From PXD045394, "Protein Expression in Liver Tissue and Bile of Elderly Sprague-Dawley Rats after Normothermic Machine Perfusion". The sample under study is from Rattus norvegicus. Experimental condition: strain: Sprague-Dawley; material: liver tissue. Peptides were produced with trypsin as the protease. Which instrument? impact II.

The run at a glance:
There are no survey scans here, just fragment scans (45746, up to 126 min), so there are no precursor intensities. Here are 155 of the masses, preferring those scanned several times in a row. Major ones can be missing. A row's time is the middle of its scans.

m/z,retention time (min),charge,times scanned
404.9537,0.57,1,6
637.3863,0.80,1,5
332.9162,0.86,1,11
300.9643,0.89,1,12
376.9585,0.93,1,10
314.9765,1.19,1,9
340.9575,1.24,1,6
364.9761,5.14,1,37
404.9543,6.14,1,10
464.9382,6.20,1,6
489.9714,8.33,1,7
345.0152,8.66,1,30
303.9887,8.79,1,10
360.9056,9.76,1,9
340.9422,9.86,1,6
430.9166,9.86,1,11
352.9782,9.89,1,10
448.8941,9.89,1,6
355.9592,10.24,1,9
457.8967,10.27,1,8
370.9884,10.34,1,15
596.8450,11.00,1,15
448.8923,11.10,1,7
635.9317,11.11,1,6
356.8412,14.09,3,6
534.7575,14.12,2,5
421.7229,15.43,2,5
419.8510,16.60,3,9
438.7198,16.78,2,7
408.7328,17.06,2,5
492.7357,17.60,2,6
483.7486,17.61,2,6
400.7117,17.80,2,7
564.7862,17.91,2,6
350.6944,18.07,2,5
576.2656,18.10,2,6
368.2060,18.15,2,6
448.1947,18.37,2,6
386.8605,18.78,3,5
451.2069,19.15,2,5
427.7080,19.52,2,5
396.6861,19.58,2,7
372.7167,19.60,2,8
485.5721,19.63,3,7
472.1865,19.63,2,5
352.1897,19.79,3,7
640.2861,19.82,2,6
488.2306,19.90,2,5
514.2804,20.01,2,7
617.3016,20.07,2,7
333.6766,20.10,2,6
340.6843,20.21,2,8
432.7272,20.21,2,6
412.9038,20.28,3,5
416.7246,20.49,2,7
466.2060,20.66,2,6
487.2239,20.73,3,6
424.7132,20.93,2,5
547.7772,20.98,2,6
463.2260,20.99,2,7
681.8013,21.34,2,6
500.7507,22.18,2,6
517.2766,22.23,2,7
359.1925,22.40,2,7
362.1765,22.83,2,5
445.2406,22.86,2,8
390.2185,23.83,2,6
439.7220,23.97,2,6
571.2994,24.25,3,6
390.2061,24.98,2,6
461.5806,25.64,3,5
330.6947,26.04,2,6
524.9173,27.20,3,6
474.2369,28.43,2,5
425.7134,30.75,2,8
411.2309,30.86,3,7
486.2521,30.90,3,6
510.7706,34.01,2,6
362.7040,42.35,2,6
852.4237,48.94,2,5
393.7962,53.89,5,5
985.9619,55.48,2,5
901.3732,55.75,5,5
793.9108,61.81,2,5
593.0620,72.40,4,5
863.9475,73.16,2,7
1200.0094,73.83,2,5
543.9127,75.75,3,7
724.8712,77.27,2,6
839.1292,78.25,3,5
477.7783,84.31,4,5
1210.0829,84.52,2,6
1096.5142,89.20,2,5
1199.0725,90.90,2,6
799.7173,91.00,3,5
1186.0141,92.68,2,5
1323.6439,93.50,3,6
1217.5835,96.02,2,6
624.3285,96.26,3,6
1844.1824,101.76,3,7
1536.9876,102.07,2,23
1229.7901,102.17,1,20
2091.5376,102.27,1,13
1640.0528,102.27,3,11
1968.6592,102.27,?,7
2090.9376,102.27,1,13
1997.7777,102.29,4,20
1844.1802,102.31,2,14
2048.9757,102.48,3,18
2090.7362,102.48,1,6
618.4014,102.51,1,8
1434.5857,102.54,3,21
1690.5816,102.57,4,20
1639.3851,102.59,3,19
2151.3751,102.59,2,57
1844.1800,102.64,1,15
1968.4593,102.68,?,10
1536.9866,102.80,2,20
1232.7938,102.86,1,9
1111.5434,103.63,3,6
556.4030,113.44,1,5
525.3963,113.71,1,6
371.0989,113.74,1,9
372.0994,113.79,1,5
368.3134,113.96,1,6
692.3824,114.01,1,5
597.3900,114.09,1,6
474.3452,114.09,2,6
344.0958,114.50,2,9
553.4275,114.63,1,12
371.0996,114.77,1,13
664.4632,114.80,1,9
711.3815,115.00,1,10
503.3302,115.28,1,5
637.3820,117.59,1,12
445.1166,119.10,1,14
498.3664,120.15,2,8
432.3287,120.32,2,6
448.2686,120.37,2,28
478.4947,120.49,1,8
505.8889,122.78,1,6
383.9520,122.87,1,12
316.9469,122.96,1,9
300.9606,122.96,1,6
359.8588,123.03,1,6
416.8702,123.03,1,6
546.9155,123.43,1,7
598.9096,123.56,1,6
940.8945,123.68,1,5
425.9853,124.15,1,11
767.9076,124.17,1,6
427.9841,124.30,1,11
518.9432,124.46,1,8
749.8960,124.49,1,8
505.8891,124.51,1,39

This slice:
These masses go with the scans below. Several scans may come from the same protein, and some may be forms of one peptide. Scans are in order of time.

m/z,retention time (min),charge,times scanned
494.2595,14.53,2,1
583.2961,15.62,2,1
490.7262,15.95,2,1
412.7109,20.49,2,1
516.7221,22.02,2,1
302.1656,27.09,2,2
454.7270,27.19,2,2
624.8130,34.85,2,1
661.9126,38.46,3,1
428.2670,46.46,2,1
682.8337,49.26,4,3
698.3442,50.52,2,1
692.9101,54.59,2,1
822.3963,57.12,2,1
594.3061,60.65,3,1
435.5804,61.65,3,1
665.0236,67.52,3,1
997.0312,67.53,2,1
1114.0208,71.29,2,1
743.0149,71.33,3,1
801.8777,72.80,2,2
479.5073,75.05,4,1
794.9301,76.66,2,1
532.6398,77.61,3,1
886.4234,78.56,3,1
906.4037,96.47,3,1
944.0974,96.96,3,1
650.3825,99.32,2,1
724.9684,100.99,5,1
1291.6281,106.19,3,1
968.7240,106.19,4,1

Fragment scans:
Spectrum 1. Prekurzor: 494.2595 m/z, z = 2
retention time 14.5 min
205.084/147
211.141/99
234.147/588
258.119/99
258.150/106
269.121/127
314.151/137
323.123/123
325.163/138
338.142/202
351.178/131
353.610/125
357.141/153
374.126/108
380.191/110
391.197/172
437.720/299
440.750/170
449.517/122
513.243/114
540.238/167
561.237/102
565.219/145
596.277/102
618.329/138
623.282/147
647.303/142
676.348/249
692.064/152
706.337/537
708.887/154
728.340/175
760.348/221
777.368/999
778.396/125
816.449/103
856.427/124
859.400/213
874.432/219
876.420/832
Peak annotations: y2 234.147, y7 706.337, y8 777.368, y9 874.432, y9(2+) 437.720, b2 211.141, y8-17 760.348, y8-18(2+) 380.191, y9-18 856.427
Proposed sequence: IPAANTGESK (possible, 50%); or none of these (possible, 50%)
Protein: 14-3-3 protein epsilon (Ywhae, P62260), if the peptide is right

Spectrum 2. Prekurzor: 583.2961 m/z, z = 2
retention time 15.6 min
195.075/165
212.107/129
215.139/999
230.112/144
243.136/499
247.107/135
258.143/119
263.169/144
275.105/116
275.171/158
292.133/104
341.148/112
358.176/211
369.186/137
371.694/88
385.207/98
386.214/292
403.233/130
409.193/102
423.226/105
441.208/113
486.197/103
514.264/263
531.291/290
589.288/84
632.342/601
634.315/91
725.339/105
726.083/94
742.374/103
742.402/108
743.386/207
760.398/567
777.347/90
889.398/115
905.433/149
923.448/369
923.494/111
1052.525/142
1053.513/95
Peak annotations: y2 275.171, y3 403.233, y4 531.291, y5 632.342, y6 760.398, y7 923.448, y8 1052.525, b2 243.136, y2-17 258.143, y4-17 514.264, y6-18 742.374, y6-17 743.386, y6-18(2+) 371.694, y7-18 905.433, a2 215.139, int YQ 292.133, int QTQ 358.176
Proposed sequence: LEYQTQQQK (confident, 99%)
Protein: Peroxisomal acyl-coenzyme A oxidase 2 (Acox2, P97562)

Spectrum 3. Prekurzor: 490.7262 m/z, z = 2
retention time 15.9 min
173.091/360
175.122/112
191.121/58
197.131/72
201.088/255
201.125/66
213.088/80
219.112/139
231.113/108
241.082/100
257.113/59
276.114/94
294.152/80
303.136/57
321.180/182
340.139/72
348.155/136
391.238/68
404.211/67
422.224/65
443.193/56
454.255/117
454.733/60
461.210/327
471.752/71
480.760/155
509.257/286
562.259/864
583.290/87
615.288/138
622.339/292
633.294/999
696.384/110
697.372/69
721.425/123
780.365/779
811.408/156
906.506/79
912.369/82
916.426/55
Peak annotations: y1 175.122, y4 461.210, y4(2+) 231.113, y5 562.259, y6 633.294, y7 780.365, b2 201.088, b3 348.155, y4-18 443.193, y6-18 615.288, a2 173.091, int FA 219.112
Proposed sequence: AEFATGNDR (confident, 99%)
Protein: 14-3-3 protein epsilon (Ywhae, P62260)

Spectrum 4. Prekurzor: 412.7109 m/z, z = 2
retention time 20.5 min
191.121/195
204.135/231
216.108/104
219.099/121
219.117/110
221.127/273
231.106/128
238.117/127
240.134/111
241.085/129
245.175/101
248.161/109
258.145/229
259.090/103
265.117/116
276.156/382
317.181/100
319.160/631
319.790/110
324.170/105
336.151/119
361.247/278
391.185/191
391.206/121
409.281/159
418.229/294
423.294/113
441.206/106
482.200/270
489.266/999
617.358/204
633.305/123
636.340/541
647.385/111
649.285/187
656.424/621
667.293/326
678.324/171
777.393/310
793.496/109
Peak annotations: y2 204.135, y3 319.160, y4 418.229, y5 489.266, y6 636.340, b3 336.151
Proposed sequence: STFAVDGK (confident, 99%)
Protein: ES1 protein homolog, mitochondrial (P56571)

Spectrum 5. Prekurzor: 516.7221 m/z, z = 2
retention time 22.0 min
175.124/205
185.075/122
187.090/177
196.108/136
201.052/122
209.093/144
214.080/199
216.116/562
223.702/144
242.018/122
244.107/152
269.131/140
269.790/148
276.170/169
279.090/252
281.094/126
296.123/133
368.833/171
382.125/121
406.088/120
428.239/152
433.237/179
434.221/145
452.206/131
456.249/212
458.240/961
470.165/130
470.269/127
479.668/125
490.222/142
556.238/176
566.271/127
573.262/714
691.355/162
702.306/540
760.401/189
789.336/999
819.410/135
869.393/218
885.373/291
Peak annotations: y4 458.240, y5 573.262, y6 702.306, y7 789.336, b2 244.107, y5-17 556.238, a2 216.116
Proposed sequence: GWSEDGPER (confident, 99%)
Protein: Peroxisomal acyl-coenzyme A oxidase 2 (Acox2, P97562)

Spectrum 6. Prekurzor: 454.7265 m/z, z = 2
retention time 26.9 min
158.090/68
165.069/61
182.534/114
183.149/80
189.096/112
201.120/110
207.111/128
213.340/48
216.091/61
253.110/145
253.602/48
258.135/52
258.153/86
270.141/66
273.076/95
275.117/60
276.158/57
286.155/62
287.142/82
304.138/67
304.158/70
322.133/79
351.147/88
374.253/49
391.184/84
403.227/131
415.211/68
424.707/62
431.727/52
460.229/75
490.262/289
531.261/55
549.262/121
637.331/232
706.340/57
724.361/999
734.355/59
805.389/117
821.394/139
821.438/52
Peak annotations: y2 304.158, y3 403.227, y4 490.262, y5 637.331, y6 724.361, y1-17 158.090
Proposed sequence: SPSFSVER (confident, 99%)
Protein: Peroxisomal acyl-coenzyme A oxidase 2 (Acox2, P97562)

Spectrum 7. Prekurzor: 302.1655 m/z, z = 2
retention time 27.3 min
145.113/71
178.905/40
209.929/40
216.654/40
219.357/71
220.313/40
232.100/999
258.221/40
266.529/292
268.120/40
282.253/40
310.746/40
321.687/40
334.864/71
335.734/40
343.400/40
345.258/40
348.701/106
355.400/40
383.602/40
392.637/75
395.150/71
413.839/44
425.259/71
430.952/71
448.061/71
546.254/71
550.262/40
Peak annotations: nothing assigned
Proposed sequence: unknown

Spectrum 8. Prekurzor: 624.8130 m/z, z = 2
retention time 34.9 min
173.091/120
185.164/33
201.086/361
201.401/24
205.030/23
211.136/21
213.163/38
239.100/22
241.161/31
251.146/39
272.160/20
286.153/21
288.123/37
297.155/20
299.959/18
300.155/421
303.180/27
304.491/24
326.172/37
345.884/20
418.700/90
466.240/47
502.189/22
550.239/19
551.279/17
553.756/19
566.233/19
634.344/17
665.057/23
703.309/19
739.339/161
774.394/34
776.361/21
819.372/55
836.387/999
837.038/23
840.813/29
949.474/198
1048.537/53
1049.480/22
Peak annotations: y2 303.180, y3 466.240, y6 739.339, y7 836.387, y7(2+) 418.700, y8 949.474, y9 1048.537, b2 201.086, b3 300.155, y2-17 286.153, y7-17 819.372, a2 173.091, a3 272.160, int LPD 326.172
Proposed sequence: AEVLPDGTYQR (confident, 99%)
Protein: Peroxisomal acyl-coenzyme A oxidase 2 (Acox2, P97562)

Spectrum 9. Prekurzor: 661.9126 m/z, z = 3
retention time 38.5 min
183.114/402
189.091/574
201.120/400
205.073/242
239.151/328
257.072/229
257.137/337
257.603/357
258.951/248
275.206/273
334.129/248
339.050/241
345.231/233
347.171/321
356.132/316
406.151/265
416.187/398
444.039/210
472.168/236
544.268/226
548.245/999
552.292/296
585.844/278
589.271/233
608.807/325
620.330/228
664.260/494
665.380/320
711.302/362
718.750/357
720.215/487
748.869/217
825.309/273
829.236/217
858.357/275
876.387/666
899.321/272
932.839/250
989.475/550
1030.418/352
Peak annotations: nothing assigned
Proposed sequence: no reliable match

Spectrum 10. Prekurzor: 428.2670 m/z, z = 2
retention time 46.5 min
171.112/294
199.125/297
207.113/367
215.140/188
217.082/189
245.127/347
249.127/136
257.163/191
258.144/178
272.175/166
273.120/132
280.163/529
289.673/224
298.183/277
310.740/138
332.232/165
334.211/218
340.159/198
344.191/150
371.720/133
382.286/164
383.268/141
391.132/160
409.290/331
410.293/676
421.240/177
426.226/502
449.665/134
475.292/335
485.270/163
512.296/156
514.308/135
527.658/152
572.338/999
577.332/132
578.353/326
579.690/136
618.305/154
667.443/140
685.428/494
Peak annotations: y4 475.292, y5 572.338, y6 685.428, b2 171.112, y2-18 257.163, y2-17 258.144, y6-18(2+) 334.211
Proposed sequence: GILPSLQK (possible, 60%); or none of these (possible, 40%)
Protein: Peroxisomal acyl-coenzyme A oxidase 2 (Acox2, P97562), if the peptide is right

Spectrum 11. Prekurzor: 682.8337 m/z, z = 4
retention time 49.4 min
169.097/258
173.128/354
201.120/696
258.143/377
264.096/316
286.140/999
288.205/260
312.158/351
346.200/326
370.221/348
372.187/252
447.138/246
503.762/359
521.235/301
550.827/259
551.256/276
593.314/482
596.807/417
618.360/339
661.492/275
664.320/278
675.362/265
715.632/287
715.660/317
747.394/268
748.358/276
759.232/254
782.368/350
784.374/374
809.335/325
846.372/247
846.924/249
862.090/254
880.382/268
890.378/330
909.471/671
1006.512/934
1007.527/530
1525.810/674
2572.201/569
Peak annotations: y7 675.362, y9 909.471, y10 1006.512, y10(2+) 503.762, y11(2+) 596.807, y16(2+) 846.924, y21(3+) 748.358, y24 2572.201, b3 286.140, a3 258.143, int EGGK 372.187
Proposed sequence: GVEVTVGHEQEEGGKWPYAGTAEAVK (probable, 90%)
Protein: ES1 protein homolog, mitochondrial (P56571)

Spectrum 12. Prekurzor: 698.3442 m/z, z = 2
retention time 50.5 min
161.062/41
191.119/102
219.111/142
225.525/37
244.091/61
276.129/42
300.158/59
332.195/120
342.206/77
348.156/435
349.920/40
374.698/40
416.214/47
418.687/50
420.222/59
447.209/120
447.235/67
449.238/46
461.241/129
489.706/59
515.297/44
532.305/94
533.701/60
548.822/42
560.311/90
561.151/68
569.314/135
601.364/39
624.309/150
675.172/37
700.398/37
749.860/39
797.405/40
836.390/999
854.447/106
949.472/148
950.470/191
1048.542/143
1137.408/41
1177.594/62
Against scan 8, this peptide measures about 147.06 Da heavier. Shared peaks include that scan's y7, y8 and y9. Shifted by that mass: that scan's b2 to 348.156 (b3 here).
Peak annotations: y5 624.309, y7 836.390, y8 949.472, y9 1048.542, y10 1177.594, b2 219.111, b3 348.156, b5 560.311, a2 191.119, int AEV 300.158
Proposed sequence: FAEVLPDGTYQR (probable, 90%)
Protein: Peroxisomal acyl-coenzyme A oxidase 2 (Acox2, P97562)

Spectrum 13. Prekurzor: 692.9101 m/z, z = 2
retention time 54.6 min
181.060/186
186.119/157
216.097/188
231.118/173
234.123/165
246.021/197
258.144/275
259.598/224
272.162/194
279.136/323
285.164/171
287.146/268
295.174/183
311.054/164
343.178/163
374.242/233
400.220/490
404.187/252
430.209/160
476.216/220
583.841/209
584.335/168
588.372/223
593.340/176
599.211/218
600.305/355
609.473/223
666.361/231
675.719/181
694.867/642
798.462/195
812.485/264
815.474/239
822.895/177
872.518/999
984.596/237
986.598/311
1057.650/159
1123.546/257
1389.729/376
Peak annotations: y3 374.242, y5 588.372, y8 872.518, b4 400.220, y2-17 258.144, y7-17 798.462, y11-18(2+) 583.841, y11-17(2+) 584.335, b7-18 666.361
Proposed sequence: LSQALGNITIVQK (probable, 90%)
Protein: ATP-dependent (S)-NAD(P)H-hydrate dehydratase (Naxd, D4AAT7)

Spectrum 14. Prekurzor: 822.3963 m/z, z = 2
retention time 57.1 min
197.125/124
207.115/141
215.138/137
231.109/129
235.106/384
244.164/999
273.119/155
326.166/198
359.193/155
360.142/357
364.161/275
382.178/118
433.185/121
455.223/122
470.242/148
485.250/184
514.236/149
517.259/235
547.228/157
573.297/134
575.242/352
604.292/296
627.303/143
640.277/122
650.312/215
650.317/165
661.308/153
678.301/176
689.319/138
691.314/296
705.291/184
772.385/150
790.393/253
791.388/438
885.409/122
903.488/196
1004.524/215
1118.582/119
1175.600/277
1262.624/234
Peak annotations: y2 244.164, y3 359.193, y5 517.259, y6 604.292, y7 691.314, y8 790.393, y9 903.488, y10 1004.524, y11 1118.582, y12 1175.600, y13 1262.624, b2 235.106, b3 382.178, b6 640.277, y8-18 772.385, b3-18 364.161, a2 207.115, int TL 215.138, int GNT 273.119
Proposed sequence: FSFSGNTLVSSSADPK (confident, 99%)
Protein: Glucosidase II alpha subunit (Ganab, D3ZAN3)

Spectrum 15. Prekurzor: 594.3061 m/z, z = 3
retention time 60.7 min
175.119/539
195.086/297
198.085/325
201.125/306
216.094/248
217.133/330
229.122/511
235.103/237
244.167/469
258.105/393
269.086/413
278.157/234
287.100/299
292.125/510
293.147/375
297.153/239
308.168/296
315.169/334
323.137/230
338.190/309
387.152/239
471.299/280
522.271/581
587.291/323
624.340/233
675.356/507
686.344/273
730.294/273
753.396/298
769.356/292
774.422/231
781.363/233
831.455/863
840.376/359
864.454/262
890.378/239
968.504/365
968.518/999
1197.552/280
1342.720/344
Peak annotations: y1 175.119, y6 675.356, y6(2+) 338.190, y7 774.422, y8 831.455, y9 968.504, b3 287.100, y5-17 587.291, b3-18 269.086, int NLS 315.169
Proposed sequence: DGNVNLSLHGVAMNAIR (probable, 90%)
Protein: Peroxisomal acyl-coenzyme A oxidase 2 (Acox2, P97562)

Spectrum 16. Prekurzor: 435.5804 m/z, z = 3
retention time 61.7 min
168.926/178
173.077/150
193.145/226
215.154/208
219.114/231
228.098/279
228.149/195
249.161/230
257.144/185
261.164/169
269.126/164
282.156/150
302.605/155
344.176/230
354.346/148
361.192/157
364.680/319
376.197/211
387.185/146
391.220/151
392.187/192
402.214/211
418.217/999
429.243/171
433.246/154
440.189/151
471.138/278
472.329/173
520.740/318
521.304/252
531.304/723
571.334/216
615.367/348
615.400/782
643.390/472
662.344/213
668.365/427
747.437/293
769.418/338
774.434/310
Peak annotations: y2 361.192, y3 418.217, y4 531.304, y5 662.344, y9(2+) 571.334, b5 643.390, b6 774.434, y2-17 344.176, b4-17(2+) 257.144, a2 249.161
Proposed sequence: YIRPLMLGWR (confident, 99%)
Protein: Peroxisomal acyl-coenzyme A oxidase 2 (Acox2, P97562)

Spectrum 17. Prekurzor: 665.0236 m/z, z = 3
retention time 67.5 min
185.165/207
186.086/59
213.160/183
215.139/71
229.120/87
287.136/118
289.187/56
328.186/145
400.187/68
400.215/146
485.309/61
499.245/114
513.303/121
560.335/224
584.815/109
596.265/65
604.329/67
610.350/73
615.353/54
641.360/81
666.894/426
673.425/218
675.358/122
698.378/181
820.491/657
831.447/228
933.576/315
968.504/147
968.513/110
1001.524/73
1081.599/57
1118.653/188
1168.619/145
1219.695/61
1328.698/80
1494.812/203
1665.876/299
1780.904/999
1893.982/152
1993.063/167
Against scan 15, the neutral mass is about 212.15 Da heavier. Shared peaks include that scan's y6, y8 and y9. Shifted by that mass: that scan's b3 to 499.245 (b5 here).
Peak annotations: y5 604.329, y6 675.358, y8 831.447, y9 968.513, y10 1081.599, y11 1168.619, y11(2+) 584.815, y12(2+) 641.360, y13(2+) 698.378, y14 1494.812, y16 1665.876, y17 1780.904, y18 1893.982, b2 213.160, b3 328.186, b5 499.245, a2 185.165, parent 1993.063, int NA 186.086
Proposed sequence: VLDGNVNLSLHGVAMNAIR (confident, 99%)
Protein: Peroxisomal acyl-coenzyme A oxidase 2 (Acox2, P97562)

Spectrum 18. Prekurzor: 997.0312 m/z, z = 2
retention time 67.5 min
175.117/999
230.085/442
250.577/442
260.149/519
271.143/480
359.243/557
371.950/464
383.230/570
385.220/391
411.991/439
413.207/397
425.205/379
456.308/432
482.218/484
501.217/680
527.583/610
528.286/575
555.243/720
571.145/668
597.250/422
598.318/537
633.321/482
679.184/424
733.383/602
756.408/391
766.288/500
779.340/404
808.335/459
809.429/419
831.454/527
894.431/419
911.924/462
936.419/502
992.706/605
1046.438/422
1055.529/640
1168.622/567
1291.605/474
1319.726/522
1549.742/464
Peak annotations: y1 175.117, y3 359.243, y8 831.454, y11 1168.622, b6 598.318, b5-17 482.218
Proposed sequence: VLDGNVNLSLHGVAMNAIR (probable, 90%)
Protein: Peroxisomal acyl-coenzyme A oxidase 2 (Acox2, P97562)

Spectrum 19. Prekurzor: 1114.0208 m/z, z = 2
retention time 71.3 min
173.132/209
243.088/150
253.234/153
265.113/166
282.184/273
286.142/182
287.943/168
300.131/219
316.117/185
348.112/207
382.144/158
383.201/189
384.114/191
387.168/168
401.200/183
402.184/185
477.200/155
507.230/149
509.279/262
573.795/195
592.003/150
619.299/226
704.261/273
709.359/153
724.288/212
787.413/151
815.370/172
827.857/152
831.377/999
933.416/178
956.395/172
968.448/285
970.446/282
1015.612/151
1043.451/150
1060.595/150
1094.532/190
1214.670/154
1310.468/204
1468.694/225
Peak annotations: y5 619.299, y7 831.377, y8 968.448, y12 1468.694, b3-18 282.184, int LGD 286.142
Proposed sequence: VSLGDTWSWQVHPDIDSER (possible, 60%); or none of these (possible, 40%)
Protein: a variant or close relative of Peroxisomal acyl-coenzyme A oxidase 2 (Acox2, P97562), if the peptide is right

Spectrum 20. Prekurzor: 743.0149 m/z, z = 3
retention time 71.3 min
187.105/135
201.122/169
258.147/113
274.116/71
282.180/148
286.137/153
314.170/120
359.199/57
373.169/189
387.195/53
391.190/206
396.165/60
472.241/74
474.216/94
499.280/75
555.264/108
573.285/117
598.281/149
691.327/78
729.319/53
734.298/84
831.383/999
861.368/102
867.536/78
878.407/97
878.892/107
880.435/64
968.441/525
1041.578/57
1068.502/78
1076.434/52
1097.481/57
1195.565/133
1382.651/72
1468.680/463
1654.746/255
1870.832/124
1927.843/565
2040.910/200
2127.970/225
Peak annotations: y3 391.190, y7 831.383, y8 968.441, y10 1195.565, y10(2+) 598.281, y11(2+) 691.327, y12 1468.680, y13 1654.746, y14(2+) 878.407, y15 1870.832, y16 1927.843, y17 2040.910, y18 2127.970, b2 187.105, b5 472.241, b6 573.285, b3-18 282.180, int SL 201.122, int WS 274.116, int LGD 286.137, int SLGD 373.169
Proposed sequence: VSLGDTWSWQVHPDIDSER (confident, 99%)
Protein: a variant or close relative of Peroxisomal acyl-coenzyme A oxidase 2 (Acox2, P97562)

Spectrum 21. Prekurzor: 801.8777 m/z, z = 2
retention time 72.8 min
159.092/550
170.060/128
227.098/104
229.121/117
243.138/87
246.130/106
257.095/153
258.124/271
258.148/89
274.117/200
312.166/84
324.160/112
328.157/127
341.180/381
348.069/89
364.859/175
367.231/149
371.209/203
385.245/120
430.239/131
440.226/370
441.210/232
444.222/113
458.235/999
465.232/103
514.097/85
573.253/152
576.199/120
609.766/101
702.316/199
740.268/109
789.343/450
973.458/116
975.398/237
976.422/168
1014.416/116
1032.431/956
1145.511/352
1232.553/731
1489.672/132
Relative to scan 5, this peptide measures about 570.31 Da heavier. Shared peaks include that scan's y5, y6 and y7.
Peak annotations: y5 573.253, y6 702.316, y7 789.343, y8 975.398, y9 1032.431, y11 1232.553, y13 1489.672, b3 371.209, b4 458.235, b10 1145.511, y4-17 441.210, y9-18 1014.416, b4-18 440.226, int AW 258.124, int WS 274.117, int WSLG 444.222, imm. W 159.092
Proposed sequence: LAWSLGWSEDGPER (confident, 99%)
Protein: Peroxisomal acyl-coenzyme A oxidase 2 (Acox2, P97562)

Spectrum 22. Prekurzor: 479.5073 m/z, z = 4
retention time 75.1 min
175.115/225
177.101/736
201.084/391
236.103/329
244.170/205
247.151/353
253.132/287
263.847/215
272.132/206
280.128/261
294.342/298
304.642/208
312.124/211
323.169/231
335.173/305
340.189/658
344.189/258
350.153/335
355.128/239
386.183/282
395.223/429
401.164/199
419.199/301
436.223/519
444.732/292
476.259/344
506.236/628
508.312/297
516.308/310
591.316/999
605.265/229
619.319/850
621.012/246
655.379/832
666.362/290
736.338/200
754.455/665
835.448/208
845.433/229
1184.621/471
Peak annotations: y3 335.173, y4 436.223, b2 272.132, b3 419.199, b4 506.236, b5 619.319
Proposed sequence: RDFSLLPELHALSTGMK (probable, 90%)
Protein: Peroxisomal acyl-coenzyme A oxidase 2 (Acox2, P97562)

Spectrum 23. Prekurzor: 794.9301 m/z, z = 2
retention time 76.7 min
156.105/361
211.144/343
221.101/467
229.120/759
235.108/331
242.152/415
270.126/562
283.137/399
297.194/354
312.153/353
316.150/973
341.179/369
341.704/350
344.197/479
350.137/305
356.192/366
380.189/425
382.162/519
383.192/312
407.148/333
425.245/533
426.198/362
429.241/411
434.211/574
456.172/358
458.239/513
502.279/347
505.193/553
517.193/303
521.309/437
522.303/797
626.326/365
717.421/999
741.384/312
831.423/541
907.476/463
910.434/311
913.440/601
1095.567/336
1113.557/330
Peak annotations: y4 521.309, y6 717.421, b2 229.120, b3 316.150, b4 429.241
Proposed sequence: VESIIQSDPVFNLK (probable, 90%)
Protein: Peroxisomal acyl-coenzyme A oxidase 2 (Acox2, P97562)

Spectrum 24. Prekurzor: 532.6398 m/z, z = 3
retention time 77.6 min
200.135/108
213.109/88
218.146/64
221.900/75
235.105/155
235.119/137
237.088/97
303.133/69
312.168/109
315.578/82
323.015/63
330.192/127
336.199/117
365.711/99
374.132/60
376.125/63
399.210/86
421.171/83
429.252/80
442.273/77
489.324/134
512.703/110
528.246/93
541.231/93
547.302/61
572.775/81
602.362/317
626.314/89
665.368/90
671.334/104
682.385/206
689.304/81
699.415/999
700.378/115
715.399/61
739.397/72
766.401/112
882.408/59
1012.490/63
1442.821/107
Peak annotations: y5 602.362, y6 699.415, b4 442.273, y6-17 682.385, b8-18 766.401
Proposed sequence: LTNILDGGLPNTVLR (possible, 60%); or none of these (possible, 40%)
Protein: Peroxisomal acyl-coenzyme A oxidase 2 (Acox2, P97562), if the peptide is right

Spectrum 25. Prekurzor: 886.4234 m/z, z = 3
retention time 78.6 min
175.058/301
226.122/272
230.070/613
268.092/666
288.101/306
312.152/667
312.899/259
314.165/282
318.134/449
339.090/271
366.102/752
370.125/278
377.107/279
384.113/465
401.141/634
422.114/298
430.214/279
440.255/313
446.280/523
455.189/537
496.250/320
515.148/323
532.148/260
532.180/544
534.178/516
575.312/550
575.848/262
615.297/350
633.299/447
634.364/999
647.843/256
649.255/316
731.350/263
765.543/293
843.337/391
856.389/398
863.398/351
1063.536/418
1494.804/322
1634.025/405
Peak annotations: y3 446.280, y4 575.312, y19(2+) 1063.536, b4 401.141, b5 532.180, b8 843.337, b4-17 384.113, b5-17 515.148, b16-17(2+) 856.389, int PDV 312.152, int PDVPSH 633.299
Proposed sequence: DNGNMPDVPSHPQEPLGPSLEWLK (unlikely, 30%); or DNGNMPDVPSHPQEPLGPSLEWIK (unlikely, 30%); or none of these (possible, 40%)
The I/L forms fit the peaks equally well.
Protein: NADH dehydrogenase [ubiquinone] 1 alpha subcomplex subunit 3 (Ndufa3, A0ABK0M3U7), if the peptide is right

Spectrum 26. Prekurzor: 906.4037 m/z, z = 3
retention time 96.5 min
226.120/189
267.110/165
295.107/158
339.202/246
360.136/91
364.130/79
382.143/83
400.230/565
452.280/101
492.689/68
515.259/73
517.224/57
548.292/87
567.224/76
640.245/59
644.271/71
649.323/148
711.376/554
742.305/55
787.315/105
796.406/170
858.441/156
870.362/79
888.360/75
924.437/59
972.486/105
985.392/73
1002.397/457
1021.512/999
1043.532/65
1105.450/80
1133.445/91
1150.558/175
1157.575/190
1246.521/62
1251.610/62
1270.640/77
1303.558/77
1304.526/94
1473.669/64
Peak annotations: y4 548.292, y5 649.323, y6 796.406, y8 1021.512, y9 1150.558, y10 1251.610, b5 640.245, b6 787.315, b7 888.360, b8 1002.397, b9 1133.445, b9(2+) 567.224, b10 1246.521, b11 1303.558, b7-18 870.362, b8-17 985.392, a9 1105.450, int PQ 226.120
Proposed sequence: DWSHNFTNMLGYTEPQFTELMR (confident, 99%)
Protein: Citrate synthase (rCG_42519, A6KSC0)

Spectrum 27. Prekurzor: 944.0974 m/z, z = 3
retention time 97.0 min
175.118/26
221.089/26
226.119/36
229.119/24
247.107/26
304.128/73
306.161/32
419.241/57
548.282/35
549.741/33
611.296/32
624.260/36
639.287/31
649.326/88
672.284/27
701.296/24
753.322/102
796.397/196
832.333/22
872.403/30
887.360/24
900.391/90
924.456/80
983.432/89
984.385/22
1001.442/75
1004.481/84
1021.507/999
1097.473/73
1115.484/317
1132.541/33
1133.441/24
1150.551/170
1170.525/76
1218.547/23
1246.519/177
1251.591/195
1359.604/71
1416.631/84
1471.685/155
Compared with scan 26, the neutral mass is about 113.08 Da heavier. Recurring here: scan 26's y4, y5, y6, y8, y9 and y10. Moved by the same mass: that scan's b5 to 753.322 (b6 here), b6 to 900.391 (b7 here), b7 to 1001.442 (b8 here), b8 to 1115.484 (b9 here), b9 to 1246.519 (b10 here).
Peak annotations: y1 175.118, y2 306.161, y3 419.241, y4 548.282, y5 649.326, y6 796.397, y7 924.456, y8 1021.507, y9 1150.551, y10 1251.591, y12 1471.685, b2 229.119, b5 639.287, b6 753.322, b7 900.391, b8 1001.442, b9 1115.484, b10 1246.519, b11 1359.604, b12 1416.631, y8-17 1004.481, y9-18 1132.541, b8-18 983.432, b9-18 1097.473, b9-17(2+) 549.741, a7 872.403, int GY 221.089, int PQ 226.119
Proposed sequence: LDWSHNFTNMLGYTEPQFTELMR (confident, 99%)
Protein: Citrate synthase (rCG_42519, A6KSC0)

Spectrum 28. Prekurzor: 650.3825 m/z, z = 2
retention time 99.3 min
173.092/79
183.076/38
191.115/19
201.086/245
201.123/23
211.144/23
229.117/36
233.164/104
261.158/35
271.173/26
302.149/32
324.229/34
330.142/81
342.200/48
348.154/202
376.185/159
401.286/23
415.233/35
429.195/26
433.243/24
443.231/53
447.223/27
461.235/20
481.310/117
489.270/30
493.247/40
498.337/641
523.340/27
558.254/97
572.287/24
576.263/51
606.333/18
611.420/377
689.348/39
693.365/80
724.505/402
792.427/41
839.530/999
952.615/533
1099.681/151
Peak annotations: y3 401.286, y4 498.337, y5 611.420, y6 724.505, y7 839.530, y8 952.615, y9 1099.681, b2 201.086, b3 348.154, b4 461.235, b5 576.263, b6 689.348, y2-17 271.173, y4-17 481.310, b2-18 183.076, b3-18 330.142, b4-18 443.231, b5-18 558.254, a2 173.092, a4 433.243, int LD-28 201.123, int LP 211.144, int LD 229.117, int FL-28 233.164, int FL 261.158, int LLP 324.229, int LDL 342.200, int FLD 376.185, int AFLD 447.223, int FLDL 489.270
Proposed sequence: EAFLDLLPLIR (confident, 99%)
Protein: Peroxisomal acyl-coenzyme A oxidase 2 (Acox2, P97562)

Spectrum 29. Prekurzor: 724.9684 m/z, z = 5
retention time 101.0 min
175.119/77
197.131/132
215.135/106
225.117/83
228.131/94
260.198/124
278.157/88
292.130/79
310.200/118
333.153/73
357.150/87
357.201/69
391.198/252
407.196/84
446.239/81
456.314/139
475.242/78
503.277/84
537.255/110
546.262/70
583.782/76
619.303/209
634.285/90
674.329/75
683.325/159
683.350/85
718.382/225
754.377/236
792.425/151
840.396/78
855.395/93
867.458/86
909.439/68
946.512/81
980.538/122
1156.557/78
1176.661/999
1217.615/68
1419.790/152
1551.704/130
Peak annotations: y1 175.119, y5 683.325, y6 754.377, y7 867.458, y8 980.538, y10 1176.661, y13 1419.790, b3 391.198, b5 619.303, b6 718.382, b9 1156.557, int QY 292.130
Proposed sequence: LYNLDVFQYELNNPMALYGSVPVLLAHSFHR (probable, 90%)
Protein: Glucosidase II alpha subunit (Ganab, D3ZAN3)

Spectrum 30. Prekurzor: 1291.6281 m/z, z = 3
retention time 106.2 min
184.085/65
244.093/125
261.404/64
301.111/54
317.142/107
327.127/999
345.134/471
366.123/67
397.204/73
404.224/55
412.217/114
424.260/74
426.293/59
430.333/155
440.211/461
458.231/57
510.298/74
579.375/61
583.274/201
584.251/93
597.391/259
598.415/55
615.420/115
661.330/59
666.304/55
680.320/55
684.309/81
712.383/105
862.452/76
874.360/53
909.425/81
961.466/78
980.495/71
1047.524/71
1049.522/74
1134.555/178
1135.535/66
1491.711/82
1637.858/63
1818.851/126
Peak annotations: y5 661.330, y8 1047.524, y9 1134.555, y12 1491.711, y15 1818.851, b3 244.093, b6 583.274, b7 680.320, b15 1637.858, b10-18 961.466, int LPEG 397.204
Proposed sequence: GGEEPLPEGLFWLLVTGQMPTEEQ[Deamidated]VSWLSQEWAK (probable, 85%); or none of these (unlikely, 15%)
Protein: Citrate synthase (rCG_42519, A6KSC0)

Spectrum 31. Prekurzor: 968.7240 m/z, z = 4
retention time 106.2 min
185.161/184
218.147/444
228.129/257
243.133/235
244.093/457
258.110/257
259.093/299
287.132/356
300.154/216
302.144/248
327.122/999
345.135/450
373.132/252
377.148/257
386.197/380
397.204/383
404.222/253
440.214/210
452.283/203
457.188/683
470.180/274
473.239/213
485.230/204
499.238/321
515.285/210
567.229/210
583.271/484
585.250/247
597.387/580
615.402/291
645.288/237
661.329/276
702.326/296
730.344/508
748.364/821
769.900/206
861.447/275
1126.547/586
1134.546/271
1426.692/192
Compared with scan 30, the neutral mass is about 1.00 Da lighter. Shared peaks include scan 30's b3, b6, y5 and y9.
Peak annotations: y2 218.147, y3 404.222, y5 661.329, y6 748.364, y7 861.447, y9 1134.546, b3 244.093, b4 373.132, b5 470.180, b6 583.271, b11 1126.547, y6-18 730.344, int TGQ 287.132, int EGL 300.154, int LPEG 397.204, int PTEEQ 585.250
Proposed sequence: GGEEPLPEGLFWLLVTGQMPTEEQVSWLSQEWAK (probable, 90%)
Protein: Citrate synthase (rCG_42519, A6KSC0)

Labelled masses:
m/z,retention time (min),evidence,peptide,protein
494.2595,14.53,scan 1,IPAANTGESK (uncertain),"Ywhae, if the peptide is right"
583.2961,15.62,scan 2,LEYQTQQQK,Acox2
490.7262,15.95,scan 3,AEFATGNDR,Ywhae
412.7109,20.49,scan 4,STFAVDGK,"ES1 protein homolog, mitochondrial (P56571)"
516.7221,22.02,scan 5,GWSEDGPER,Acox2
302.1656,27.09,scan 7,unlabelled,-
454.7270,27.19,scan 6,SPSFSVER,Acox2
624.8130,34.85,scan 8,AEVLPDGTYQR,Acox2
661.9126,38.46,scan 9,unlabelled,-
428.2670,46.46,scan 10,GILPSLQK (uncertain),"Acox2, if the peptide is right"
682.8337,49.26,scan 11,GVEVTVGHEQEEGGKWPYAGTAEAVK,"ES1 protein homolog, mitochondrial (P56571)"
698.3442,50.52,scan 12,FAEVLPDGTYQR,Acox2
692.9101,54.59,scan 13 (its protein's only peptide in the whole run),LSQALGNITIVQK,Naxd (rests on one peptide)
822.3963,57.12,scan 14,FSFSGNTLVSSSADPK,Ganab
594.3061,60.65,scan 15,DGNVNLSLHGVAMNAIR,Acox2
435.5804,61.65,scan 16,YIRPLMLGWR,Acox2
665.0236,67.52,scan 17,VLDGNVNLSLHGVAMNAIR,Acox2
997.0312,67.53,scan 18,VLDGNVNLSLHGVAMNAIR,Acox2
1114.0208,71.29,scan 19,VSLGDTWSWQVHPDIDSER (uncertain),"a variant or close relative of Acox2, if the peptide is right"
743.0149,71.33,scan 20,VSLGDTWSWQVHPDIDSER,a variant or close relative of Acox2
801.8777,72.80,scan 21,LAWSLGWSEDGPER,Acox2
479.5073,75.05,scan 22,RDFSLLPELHALSTGMK,Acox2
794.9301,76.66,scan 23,VESIIQSDPVFNLK,Acox2
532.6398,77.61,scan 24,LTNILDGGLPNTVLR (uncertain),"Acox2, if the peptide is right"
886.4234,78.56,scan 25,DNGNMPDVPSHPQEPLGPSLEWLK (only a guess),"Ndufa3, if the peptide is right"
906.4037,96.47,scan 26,DWSHNFTNMLGYTEPQFTELMR,Citrate synthase (A6KSC0)
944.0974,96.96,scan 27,LDWSHNFTNMLGYTEPQFTELMR,Citrate synthase (A6KSC0)
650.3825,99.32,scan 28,EAFLDLLPLIR,Acox2
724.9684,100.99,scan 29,LYNLDVFQYELNNPMALYGSVPVLLAHSFHR,Ganab
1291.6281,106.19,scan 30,GGEEPLPEGLFWLLVTGQMPTEEQ[Deamidated]VSWLSQEWAK,Citrate synthase (A6KSC0)
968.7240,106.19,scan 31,GGEEPLPEGLFWLLVTGQMPTEEQVSWLSQEWAK,Citrate synthase (A6KSC0)

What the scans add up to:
- Scans 2, 5, 6, 8, 12, 15, 16, 17, 18, 20, 21, 22, 23 and 28: 13 peptides of Peroxisomal acyl-coenzyme A oxidase 2 (Acox2, P97562) or of its close relatives. Scans 10, 19 and 24 may belong here too.
- Scans 4 and 11: 2 peptides of ES1 protein homolog, mitochondrial (P56571). These scans cover residues 142-149 and 187-212 of its 266 residues.
- Scans 14 and 29: 2 peptides of Glucosidase II alpha subunit (Ganab, D3ZAN3). These scans cover residues 301-331 and 887-902 of its 966 residues.
- Scans 26, 27, 30 and 31: 3 peptides of Citrate synthase (rCG_42519, A6KSC0). These scans cover residues 110-143 and 234-256 of its 466 residues.